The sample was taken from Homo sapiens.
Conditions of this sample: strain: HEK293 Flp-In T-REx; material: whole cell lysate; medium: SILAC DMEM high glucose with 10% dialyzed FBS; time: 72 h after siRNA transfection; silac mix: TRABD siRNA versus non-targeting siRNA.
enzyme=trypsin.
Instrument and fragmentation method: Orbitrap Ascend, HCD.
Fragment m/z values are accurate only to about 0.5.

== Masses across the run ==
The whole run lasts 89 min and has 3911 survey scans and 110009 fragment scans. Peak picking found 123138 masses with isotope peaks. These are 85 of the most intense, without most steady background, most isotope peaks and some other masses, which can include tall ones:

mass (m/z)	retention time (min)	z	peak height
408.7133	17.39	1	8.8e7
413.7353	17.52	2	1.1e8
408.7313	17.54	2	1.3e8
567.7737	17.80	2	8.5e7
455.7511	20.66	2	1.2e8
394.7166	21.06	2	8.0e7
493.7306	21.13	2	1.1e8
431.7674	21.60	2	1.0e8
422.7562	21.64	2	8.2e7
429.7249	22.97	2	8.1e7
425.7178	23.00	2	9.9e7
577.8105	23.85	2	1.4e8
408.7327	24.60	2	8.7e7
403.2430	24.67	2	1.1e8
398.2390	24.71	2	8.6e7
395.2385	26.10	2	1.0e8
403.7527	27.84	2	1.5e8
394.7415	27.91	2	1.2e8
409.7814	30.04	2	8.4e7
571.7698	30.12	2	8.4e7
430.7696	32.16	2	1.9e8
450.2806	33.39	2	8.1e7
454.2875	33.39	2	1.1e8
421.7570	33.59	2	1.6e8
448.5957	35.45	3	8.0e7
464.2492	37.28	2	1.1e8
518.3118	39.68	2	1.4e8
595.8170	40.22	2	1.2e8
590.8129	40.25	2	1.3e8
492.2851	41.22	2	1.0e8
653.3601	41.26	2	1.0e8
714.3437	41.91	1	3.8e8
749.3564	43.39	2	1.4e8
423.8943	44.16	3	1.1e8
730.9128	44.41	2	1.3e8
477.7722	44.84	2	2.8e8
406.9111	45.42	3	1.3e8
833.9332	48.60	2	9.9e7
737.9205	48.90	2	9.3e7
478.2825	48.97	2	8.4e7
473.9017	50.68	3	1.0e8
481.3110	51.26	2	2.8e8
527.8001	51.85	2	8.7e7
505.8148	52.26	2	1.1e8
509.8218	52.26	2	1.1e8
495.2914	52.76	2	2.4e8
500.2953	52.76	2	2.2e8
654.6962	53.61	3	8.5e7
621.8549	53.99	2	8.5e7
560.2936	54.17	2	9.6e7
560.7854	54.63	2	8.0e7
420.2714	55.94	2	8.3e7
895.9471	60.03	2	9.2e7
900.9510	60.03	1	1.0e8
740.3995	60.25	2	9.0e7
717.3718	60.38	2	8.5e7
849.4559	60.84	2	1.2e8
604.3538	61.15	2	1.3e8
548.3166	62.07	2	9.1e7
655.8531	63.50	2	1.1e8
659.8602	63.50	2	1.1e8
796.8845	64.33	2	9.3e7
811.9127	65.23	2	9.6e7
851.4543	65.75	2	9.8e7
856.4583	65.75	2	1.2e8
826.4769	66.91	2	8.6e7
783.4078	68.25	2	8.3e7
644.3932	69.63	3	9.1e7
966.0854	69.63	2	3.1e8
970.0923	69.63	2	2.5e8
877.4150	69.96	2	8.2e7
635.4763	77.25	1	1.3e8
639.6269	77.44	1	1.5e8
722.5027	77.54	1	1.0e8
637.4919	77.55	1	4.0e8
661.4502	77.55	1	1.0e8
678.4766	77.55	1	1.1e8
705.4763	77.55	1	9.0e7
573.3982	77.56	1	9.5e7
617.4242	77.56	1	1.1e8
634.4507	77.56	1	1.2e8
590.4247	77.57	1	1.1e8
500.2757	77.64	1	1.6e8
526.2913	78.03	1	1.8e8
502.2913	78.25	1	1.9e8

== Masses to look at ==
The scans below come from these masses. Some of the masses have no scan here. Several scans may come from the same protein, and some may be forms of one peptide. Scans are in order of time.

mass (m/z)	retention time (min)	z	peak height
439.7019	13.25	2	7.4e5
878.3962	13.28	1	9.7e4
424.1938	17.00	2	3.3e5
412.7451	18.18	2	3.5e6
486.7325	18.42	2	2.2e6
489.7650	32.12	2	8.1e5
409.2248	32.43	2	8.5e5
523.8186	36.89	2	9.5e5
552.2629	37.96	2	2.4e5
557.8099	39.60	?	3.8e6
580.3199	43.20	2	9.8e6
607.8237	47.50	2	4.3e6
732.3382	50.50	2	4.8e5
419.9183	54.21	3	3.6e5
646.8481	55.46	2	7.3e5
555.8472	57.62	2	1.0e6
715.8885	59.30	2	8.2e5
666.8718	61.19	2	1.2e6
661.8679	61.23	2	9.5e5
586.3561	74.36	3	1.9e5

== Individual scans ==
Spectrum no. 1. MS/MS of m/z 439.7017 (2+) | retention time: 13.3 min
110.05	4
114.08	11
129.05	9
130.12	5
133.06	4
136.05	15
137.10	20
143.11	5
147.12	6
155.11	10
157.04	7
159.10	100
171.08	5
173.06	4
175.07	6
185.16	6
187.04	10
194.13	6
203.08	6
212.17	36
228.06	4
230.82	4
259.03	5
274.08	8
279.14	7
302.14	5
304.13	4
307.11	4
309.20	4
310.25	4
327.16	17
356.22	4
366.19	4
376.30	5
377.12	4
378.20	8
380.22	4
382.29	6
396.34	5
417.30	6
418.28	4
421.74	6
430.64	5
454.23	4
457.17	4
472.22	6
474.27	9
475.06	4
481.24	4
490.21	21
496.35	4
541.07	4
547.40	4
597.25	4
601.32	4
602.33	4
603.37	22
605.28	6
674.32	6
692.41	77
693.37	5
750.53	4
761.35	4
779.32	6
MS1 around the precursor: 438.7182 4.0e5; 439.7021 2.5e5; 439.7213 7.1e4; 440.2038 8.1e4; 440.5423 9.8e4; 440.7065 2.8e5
Marked peaks:
imm Y	136.05
y1-H2O+	137.10
y1+	155.11
a2+	159.10
b2+	187.04
y2-H2O+	194.13
y2+	212.17
b3+	274.08
y3-H2O+	309.20
y3+	327.16
y4-H2O+	472.22
y4+	490.21
y5+	605.28
y6-H2O+	674.32
y6+	692.41
y6+ M+1	693.37
Suggested sequence: SVSDYDGK[+8.0142]
Confidence: high
From: Protein disulfide-isomerase (P4HB, P07237)

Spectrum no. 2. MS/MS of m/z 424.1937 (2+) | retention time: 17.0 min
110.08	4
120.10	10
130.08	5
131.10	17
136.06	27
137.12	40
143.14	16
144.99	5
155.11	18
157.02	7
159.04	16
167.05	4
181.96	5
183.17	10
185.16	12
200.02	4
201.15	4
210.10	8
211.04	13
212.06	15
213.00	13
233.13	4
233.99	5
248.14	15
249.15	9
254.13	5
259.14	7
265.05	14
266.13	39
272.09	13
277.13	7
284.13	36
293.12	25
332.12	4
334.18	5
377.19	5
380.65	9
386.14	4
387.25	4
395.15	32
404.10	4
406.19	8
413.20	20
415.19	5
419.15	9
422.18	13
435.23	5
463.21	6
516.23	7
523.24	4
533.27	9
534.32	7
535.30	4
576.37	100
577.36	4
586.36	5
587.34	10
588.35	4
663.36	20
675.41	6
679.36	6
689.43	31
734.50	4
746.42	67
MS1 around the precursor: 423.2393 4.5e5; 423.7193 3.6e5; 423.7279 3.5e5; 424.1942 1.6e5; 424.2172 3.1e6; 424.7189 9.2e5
Marked peaks:
imm F	120.10
b2+ or y1+	185.16
y2-H2O+	254.13
y2+	272.09
y6++	380.65
y3+	387.25
y4+	516.23
b5+	576.37
b5+ M+1	577.36
y5+ or b6+	663.36
Suggested sequence: SPFEDSR[+10.0083]
Confidence: high
From: Insulin receptor substrate 4 (IRS4, O14654)

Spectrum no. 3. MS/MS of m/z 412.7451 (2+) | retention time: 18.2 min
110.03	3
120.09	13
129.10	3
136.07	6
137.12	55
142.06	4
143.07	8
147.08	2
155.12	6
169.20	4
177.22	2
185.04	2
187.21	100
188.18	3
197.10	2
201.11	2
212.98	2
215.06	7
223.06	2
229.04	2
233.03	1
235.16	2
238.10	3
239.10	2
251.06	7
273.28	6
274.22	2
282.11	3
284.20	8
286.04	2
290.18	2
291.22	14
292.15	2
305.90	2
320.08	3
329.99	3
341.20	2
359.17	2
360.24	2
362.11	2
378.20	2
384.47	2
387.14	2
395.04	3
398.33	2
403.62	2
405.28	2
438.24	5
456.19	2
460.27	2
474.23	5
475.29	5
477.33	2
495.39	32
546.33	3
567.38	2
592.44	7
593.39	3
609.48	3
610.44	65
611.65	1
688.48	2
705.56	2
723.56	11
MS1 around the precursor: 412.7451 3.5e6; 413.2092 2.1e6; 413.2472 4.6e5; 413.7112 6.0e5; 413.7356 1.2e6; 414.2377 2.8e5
Marked peaks:
imm F	120.09
y1-H2O+	137.12
y1+	155.12
a2+	187.21
b2-H2O+	197.10
b2+	215.06
y2-H2O+	273.28
y2+	291.22
y3+	438.24
y4+	495.39
y5-H2O+	592.44
y5+	610.44
y6+	723.56
Suggested sequence: TLDGFK[+8.0142]K[+8.0142]
Confidence: high
From: Protein disulfide-isomerase (P4HB, P07237)

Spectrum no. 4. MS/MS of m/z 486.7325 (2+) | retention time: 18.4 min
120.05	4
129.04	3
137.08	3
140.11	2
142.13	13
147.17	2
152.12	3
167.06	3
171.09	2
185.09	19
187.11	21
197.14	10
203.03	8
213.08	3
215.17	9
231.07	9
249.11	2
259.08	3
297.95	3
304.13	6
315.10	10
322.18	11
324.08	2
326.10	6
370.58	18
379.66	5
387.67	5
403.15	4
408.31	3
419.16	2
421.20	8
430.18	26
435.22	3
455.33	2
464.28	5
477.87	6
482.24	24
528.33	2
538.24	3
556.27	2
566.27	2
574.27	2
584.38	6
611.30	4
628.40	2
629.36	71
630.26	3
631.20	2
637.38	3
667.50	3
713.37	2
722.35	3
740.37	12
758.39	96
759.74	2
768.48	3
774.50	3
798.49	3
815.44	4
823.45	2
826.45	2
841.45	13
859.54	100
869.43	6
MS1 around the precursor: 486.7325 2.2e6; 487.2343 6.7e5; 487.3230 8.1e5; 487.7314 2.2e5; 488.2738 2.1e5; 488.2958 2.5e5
Marked peaks:
imm F	120.05
y1+	185.09
a2+	187.11
b2-H2O+	197.14
b2+	215.17
y4++	315.10
y2+	322.18
b3-H2O+	326.10
y6++	430.18
y3-H2O+	464.28
y3+	482.24
y4-H2O+	611.30
y4+	629.36
y4+ M+1	630.26
y5-H2O+	740.37
y5+	758.39
y6-H2O+	841.45
y6+	859.54
Suggested sequence: ITEFC[+57.0215]HR[+10.0083]
Confidence: high
From: Protein disulfide-isomerase (P4HB, P07237)

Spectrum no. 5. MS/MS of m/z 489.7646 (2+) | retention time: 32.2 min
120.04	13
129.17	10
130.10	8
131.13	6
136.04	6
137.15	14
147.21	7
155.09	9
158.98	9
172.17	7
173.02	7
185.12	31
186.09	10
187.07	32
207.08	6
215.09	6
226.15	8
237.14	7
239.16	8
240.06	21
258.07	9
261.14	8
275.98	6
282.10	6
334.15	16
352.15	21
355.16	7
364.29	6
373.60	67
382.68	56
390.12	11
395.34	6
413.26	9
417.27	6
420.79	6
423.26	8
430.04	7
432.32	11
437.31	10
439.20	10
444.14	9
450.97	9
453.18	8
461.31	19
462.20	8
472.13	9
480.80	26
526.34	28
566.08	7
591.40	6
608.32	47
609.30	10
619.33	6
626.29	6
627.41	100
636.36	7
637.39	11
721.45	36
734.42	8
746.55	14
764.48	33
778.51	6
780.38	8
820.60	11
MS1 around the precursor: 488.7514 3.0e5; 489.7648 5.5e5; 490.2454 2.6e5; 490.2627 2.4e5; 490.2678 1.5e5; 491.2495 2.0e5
Marked peaks:
y1+	185.12
a2+	187.07
b2+	215.09
y2-H2O+	282.10
b3-H2O+	334.15
b3+	352.15
y6++	382.68
y3-H2O+	395.34
y3+	413.26
y7++	432.32
b4+	453.18
prec-H2O++	480.80
y4+	526.34
y5+	627.41
y6+	764.48
Suggested sequence: DVHTLLDR[+10.0083]
Confidence: high
From: Exosome complex component RRP41 (EXOSC4, Q9NPD3)

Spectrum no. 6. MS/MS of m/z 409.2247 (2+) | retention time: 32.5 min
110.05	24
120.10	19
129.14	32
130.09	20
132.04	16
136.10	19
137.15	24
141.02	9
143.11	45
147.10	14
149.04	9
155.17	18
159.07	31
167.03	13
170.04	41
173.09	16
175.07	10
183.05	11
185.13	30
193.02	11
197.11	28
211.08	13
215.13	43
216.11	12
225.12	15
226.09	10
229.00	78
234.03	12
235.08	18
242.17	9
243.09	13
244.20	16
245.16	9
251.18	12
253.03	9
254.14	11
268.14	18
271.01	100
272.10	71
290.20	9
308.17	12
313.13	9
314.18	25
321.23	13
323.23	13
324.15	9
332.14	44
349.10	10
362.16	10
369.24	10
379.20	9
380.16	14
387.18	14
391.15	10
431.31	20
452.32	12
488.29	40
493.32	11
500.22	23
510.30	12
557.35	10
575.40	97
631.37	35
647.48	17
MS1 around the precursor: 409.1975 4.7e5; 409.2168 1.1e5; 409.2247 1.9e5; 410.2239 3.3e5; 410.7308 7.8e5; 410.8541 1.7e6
Marked peaks:
imm F	120.10
y1+	185.13
a2+	215.13
b2-H2O+	225.12
b2+	243.09
y2-H2O+	314.18
y2+	332.14
b4+	387.18
y3+	431.31
y4+	488.29
y5-H2O+	557.35
y5+	575.40
Suggested sequence: ELSGVFR[+10.0083]
Confidence: high
From: Insulin receptor substrate 4 (IRS4, O14654)

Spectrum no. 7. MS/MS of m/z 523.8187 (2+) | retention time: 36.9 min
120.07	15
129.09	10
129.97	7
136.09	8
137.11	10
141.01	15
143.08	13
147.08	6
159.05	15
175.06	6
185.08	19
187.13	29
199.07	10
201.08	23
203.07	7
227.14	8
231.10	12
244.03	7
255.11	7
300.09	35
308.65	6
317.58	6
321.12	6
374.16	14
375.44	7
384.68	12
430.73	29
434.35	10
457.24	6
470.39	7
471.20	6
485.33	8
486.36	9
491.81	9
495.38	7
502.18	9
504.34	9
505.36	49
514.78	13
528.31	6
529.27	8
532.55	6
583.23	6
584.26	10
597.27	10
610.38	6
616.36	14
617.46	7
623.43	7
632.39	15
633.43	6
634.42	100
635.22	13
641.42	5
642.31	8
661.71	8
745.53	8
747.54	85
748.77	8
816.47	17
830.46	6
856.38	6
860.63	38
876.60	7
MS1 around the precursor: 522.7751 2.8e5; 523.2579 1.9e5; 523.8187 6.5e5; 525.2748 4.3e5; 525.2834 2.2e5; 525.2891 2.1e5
Marked peaks:
a2+	159.05
y1+	185.08
b2+	187.13
b3+	300.09
y2+	321.12
y7++	430.73
y3+	434.35
y8++	495.38
y4+	505.36
prec-H2O++	514.78
y5+	634.42
y6+	747.54
y7+	860.63
Suggested sequence: GELLEAIK[+8.0142]R[+10.0083]
Confidence: high
From: Superoxide dismutase [Mn], mitochondrial (SOD2, P04179)

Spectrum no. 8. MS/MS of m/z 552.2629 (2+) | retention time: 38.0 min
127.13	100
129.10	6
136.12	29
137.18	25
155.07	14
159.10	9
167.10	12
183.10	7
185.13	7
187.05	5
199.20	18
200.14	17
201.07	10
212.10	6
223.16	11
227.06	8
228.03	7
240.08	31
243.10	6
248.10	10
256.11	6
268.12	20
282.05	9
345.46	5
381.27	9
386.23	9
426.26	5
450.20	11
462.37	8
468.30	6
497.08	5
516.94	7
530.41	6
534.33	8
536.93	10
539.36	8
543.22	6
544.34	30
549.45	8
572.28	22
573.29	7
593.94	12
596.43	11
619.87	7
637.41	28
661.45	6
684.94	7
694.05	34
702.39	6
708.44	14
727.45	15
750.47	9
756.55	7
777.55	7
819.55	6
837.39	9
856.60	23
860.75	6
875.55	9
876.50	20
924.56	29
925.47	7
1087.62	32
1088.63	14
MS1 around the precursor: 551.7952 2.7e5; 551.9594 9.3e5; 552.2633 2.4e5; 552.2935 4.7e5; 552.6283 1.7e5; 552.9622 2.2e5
Marked peaks:
y1-H2O+	167.10
y1+	185.13
b2+	248.10
y3+	426.26
y4+	539.36
prec-H2O++	543.22
y5+	596.43
y6+	727.45
y7+	856.60
Suggested sequence: SC[+57.0215]EMGLQLR[+10.0083]
Confidence: fairly high
From: Exosome complex component RRP41 (EXOSC4, Q9NPD3)

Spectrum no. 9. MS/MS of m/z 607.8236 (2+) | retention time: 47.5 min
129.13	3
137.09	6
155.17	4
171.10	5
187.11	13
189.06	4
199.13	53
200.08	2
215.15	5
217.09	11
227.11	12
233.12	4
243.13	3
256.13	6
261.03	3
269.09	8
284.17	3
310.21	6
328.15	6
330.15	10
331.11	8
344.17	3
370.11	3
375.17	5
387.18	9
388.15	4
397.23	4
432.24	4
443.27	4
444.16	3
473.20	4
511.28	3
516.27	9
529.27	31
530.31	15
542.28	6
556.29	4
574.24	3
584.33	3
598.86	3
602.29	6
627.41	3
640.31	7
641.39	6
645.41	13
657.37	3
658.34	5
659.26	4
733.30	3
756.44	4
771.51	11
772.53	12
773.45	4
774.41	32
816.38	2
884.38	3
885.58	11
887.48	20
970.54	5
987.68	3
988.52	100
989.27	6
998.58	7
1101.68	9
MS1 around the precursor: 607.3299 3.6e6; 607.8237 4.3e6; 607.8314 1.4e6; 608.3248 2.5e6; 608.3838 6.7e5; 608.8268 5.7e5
Marked peaks:
y1-H2O+	137.09
y1+	155.17
a2+	199.13
b2+	227.11
y2+	256.13
b3-H2O+	310.21
b3+	328.15
y3+	387.18
y4+	516.27
prec-H2O++	598.86
y5-H2O+	627.41
y5+	645.41
y6-H2O+	756.44
y6+	774.41
y7+	887.48
y8-H2O+	970.54
y8+	988.52
y9+	1101.68
Suggested sequence: LITLEEEMTK[+8.0142]
Confidence: high
From: Protein disulfide-isomerase (P4HB, P07237)

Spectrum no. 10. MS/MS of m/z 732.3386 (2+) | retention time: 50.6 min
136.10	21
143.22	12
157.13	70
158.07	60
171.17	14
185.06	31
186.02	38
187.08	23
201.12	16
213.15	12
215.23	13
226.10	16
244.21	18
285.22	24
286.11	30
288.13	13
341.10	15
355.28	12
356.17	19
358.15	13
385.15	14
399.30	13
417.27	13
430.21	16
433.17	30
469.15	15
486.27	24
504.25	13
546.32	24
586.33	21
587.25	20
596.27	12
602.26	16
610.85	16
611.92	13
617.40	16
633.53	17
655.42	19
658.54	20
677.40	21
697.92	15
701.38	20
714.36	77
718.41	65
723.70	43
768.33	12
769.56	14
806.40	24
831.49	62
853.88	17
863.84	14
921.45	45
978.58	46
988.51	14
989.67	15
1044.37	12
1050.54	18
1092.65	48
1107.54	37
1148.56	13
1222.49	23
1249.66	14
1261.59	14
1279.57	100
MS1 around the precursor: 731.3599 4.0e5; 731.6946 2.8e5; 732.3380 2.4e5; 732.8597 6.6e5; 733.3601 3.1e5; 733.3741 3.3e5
Marked peaks:
a2+	157.13
y1+ or b2+	185.06
y2+	286.11
y3+	433.17
y4+	546.32
y5+	677.40
prec-H2O++	723.70
y6+	806.40
y7+	921.45
y8+	1050.54
y9+	1107.54
y10+	1222.49
b12-H2O+ or y11-H2O+	1261.59
y11+	1279.57
Suggested sequence: AIGDGEDEMLFTR[+10.0083]
Confidence: high
From: Insulin receptor substrate 4 (IRS4, O14654)

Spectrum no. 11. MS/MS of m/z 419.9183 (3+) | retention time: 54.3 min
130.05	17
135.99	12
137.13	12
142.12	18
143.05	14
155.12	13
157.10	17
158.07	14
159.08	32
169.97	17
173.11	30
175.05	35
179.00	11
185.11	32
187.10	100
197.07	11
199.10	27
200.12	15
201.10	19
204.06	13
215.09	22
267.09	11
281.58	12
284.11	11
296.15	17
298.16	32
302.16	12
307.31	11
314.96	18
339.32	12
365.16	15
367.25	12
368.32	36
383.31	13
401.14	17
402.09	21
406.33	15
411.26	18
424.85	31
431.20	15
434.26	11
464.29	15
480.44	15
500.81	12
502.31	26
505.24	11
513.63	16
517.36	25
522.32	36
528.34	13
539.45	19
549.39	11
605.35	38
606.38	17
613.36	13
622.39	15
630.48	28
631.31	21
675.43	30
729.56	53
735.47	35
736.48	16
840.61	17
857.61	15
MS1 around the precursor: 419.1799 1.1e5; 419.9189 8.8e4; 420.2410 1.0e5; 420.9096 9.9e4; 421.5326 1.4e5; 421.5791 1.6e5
Marked peaks:
imm W	159.08
y1+	185.11
a2+	187.10
b2-H2O+	197.07
b2+	215.09
b5++	314.96
b3+	401.14
y4+	517.36
y8++	522.32
y5+	630.48
y6+	729.56
y7+	857.61
Suggested sequence: DVWQVIVK[+8.0142]PR[+10.0083]
Confidence: high
From: Insulin receptor substrate 4 (IRS4, O14654)

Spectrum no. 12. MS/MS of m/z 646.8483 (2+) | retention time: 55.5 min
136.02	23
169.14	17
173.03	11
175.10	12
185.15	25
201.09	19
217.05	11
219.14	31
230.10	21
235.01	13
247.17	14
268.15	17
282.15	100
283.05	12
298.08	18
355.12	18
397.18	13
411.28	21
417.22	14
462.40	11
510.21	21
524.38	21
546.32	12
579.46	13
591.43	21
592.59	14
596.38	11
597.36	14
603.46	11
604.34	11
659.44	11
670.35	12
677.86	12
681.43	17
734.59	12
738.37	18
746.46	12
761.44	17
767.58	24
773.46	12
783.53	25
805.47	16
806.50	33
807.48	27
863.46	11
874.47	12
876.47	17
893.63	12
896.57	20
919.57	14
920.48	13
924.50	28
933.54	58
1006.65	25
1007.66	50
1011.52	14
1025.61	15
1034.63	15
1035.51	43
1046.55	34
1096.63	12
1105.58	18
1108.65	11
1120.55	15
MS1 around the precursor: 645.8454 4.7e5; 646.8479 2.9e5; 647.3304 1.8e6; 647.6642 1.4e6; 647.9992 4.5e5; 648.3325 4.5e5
Marked peaks:
a2+	169.14
y1+	185.15
b3+	268.15
y2+	282.15
y3+ or b4+	397.18
y4+ or b5+	510.21
y10++	597.36
y5+	670.35
y6+ or b7+	783.53
y7+ or b8+	896.57
b9+	1011.52
y8+	1025.61
y9+	1096.63
b10+	1108.65
Suggested sequence: VPAELIC[+57.0215]LDPR[+10.0083]
Confidence: high
From: WD repeat-containing protein 46 (WDR46, O15213)

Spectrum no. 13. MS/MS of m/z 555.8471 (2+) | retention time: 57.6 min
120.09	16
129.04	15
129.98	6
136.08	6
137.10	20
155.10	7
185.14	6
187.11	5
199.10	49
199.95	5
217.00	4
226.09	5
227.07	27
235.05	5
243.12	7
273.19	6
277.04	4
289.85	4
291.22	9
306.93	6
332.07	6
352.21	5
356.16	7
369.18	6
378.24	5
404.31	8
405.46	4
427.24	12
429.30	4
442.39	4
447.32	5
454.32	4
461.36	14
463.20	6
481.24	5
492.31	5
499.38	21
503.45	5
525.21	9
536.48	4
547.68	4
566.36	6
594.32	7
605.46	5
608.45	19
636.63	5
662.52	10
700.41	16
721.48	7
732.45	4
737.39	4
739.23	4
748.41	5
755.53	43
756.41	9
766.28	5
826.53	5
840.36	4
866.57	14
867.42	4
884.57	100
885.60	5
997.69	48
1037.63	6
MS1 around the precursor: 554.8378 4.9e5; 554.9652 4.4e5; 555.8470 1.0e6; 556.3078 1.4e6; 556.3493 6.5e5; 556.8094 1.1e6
Marked peaks:
imm F	120.09
y1-H2O+	137.10
y1+	155.10
a2+	199.10
b2+	227.07
y2-H2O+	273.19
y2+	291.22
b3+	356.16
y6++	378.24
y3+	404.31
y4+	461.36
y8++	499.38
y5+	608.45
y6+	755.53
y6+ M+1	756.41
y7-H2O+	866.57
y7+	884.57
y7+ M+1	885.60
y8+	997.69
Suggested sequence: ILEFFGLK[+8.0142]K[+8.0142]
Confidence: high
From: Protein disulfide-isomerase (P4HB, P07237)

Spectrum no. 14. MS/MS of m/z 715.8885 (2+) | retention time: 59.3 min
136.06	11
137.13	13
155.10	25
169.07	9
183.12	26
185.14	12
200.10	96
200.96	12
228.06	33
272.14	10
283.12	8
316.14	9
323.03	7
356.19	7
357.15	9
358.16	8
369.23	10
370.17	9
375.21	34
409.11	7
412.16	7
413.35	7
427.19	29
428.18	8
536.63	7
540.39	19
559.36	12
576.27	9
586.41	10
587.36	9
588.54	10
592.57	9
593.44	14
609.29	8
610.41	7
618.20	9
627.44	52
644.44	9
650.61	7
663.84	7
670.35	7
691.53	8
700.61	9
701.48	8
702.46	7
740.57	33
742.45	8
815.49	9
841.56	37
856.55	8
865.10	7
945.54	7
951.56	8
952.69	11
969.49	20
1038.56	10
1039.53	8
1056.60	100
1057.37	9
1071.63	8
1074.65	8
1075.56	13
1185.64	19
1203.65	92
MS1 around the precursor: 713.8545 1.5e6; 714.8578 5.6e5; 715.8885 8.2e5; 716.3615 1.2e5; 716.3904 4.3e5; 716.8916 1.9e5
Marked peaks:
y1-H2O+	137.13
y1+	155.10
a2+	200.10
b2+	228.06
y2+	283.12
b3-H2O+	357.15
b3+	375.21
y4-H2O+	409.11
y4+	427.19
y4+ M+1	428.18
y5+	540.39
y11-H2O++	593.44
y6-H2O+	609.29
y6+	627.44
b6+	691.53
y7+	740.57
y8+	841.56
y9-H2O+	951.56
y9+	969.49
y10-H2O+	1038.56
y10+	1056.60
y11-H2O+	1185.64
y11+	1203.65
Suggested sequence: NLFSQTLSLGSQK[+8.0142]
Confidence: high
From: NAD-dependent protein deacetylase sirtuin-2 (SIRT2, Q8IXJ6)

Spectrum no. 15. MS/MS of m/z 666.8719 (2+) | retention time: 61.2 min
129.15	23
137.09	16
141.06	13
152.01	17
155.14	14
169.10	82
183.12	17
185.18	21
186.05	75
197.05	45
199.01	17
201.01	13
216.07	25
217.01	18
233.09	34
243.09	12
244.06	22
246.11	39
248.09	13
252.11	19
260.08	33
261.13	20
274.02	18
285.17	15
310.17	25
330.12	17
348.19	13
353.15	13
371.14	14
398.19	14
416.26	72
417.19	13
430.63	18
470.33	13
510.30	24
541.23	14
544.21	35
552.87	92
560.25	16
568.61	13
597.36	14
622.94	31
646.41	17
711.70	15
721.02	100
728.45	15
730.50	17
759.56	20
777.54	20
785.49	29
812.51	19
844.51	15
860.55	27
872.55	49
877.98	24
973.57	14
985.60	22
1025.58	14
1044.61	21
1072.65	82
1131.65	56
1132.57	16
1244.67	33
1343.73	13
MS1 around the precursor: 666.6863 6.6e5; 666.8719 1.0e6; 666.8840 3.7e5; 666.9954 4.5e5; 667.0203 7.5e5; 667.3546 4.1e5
Marked peaks:
y1+	185.18
a2+	233.09
b3+	348.19
y6+	728.45
y7+	785.49
y8+	872.55
y9+	985.60
y10+	1072.65
Suggested sequence: IFSLSGTLETVR[+10.0083]
Confidence: fairly high
From: Polymerase delta-interacting protein 2 (POLDIP2, Q9Y2S7)

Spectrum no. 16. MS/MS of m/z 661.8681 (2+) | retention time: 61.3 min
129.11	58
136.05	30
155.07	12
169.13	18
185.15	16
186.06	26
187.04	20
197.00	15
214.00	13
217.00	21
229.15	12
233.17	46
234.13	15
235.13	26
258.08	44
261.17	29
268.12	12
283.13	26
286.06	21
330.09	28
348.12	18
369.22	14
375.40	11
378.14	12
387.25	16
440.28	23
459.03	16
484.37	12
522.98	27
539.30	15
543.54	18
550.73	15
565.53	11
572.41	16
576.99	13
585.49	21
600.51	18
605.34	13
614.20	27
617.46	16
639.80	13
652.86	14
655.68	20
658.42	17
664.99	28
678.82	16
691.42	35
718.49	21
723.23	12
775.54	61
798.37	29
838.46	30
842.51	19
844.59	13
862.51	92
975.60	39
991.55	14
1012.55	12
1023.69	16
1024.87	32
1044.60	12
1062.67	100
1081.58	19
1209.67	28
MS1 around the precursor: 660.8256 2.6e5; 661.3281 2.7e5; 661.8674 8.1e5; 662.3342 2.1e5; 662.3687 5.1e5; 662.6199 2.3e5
Compared with scan 15, this peptide measures about 10.01 Da lighter. Recurring here: scan 15's b3+. Moved by the same mass: scan 15's y6+ to 718.49, y7+ to 775.54, y8+ to 862.51, y9+ to 975.60, y10+ to 1062.67.
Marked peaks:
a2+	233.17
b2+	261.17
b3+	348.12
y3+	375.40
b6+	605.34
y5+	617.46
prec-H2O++	652.86
y6+	718.49
y7+	775.54
y8+	862.51
y9+	975.60
y10-H2O+	1044.60
y10+	1062.67
y11+	1209.67
Suggested sequence: IFSLSGTLETVR
Confidence: high
From: Polymerase delta-interacting protein 2 (POLDIP2, Q9Y2S7)

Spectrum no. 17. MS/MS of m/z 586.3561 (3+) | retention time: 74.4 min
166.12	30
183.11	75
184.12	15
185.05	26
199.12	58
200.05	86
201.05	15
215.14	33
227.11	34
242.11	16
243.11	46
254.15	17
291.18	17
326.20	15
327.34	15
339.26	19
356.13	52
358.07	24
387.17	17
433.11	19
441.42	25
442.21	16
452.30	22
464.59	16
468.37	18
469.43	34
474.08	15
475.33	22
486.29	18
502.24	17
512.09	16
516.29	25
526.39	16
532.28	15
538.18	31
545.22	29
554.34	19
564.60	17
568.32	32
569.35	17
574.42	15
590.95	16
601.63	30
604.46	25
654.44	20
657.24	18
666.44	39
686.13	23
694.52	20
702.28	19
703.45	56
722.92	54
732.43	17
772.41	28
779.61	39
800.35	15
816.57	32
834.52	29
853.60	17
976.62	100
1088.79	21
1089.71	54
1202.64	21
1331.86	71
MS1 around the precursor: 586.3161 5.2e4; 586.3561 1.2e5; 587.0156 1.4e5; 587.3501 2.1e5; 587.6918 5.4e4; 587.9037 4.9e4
Marked peaks:
b2-NH3+	183.11
b2+	200.05
y2+	291.18
y4+	475.33
y9++	545.22
b10-H2O++	568.32
y10++	601.63
y5+	604.46
y11++	666.44
y6+	703.45
y12++	722.92
y13++	779.61
y7+	816.57
y14-H2O++	834.52
y8+	976.62
y9+	1089.71
y10+	1202.64
y11+	1331.86
Suggested sequence: AQIIELLC[+57.0215]IVEALK[+8.0142]K[+8.0142]
Confidence: high
From: CD2-associated protein (CD2AP, Q9Y5K6)

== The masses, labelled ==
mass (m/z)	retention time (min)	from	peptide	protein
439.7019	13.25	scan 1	SVSDYDGK[+8.0142]	P4HB
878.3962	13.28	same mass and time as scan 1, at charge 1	SVSDYDGK[+8.0142]	P4HB
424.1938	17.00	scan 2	SPFEDSR[+10.0083]	IRS4
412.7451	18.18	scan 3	TLDGFK[+8.0142]K[+8.0142]	P4HB
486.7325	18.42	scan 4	ITEFC[+57.0215]HR[+10.0083]	P4HB
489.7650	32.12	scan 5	DVHTLLDR[+10.0083]	EXOSC4
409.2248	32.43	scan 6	ELSGVFR[+10.0083]	IRS4
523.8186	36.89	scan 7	GELLEAIK[+8.0142]R[+10.0083]	SOD2
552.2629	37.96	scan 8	SC[+57.0215]EMGLQLR[+10.0083]	EXOSC4
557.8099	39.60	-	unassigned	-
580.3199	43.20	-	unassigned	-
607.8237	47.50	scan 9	LITLEEEMTK[+8.0142]	P4HB
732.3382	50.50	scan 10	AIGDGEDEMLFTR[+10.0083]	IRS4
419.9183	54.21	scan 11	DVWQVIVK[+8.0142]PR[+10.0083]	IRS4
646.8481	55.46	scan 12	VPAELIC[+57.0215]LDPR[+10.0083]	WDR46
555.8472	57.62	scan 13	ILEFFGLK[+8.0142]K[+8.0142]	P4HB
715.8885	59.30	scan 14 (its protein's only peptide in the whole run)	NLFSQTLSLGSQK[+8.0142]	SIRT2 (rests on one peptide)
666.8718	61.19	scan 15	IFSLSGTLETVR[+10.0083]	POLDIP2
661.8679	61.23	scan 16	IFSLSGTLETVR	POLDIP2
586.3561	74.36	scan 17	AQIIELLC[+57.0215]IVEALK[+8.0142]K[+8.0142]	CD2AP

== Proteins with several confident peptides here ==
- Scans 1, 3, 4, 9 and 13: 5 peptides of Protein disulfide-isomerase (P4HB, P07237). These scans cover residues 264-271, 301-309, 317-326, 339-345 and 462-468 of its 508 residues.
- Scans 2, 6, 10 and 11: 4 peptides of Insulin receptor substrate 4 (IRS4, O14654). These scans cover residues 233-242, 249-255, 385-397 and 735-741 of its 1257 residues.
- Scans 5 and 8: 2 peptides of Exosome complex component RRP41 (EXOSC4, Q9NPD3). These scans cover residues 96-104 and 223-230 of its 245 residues.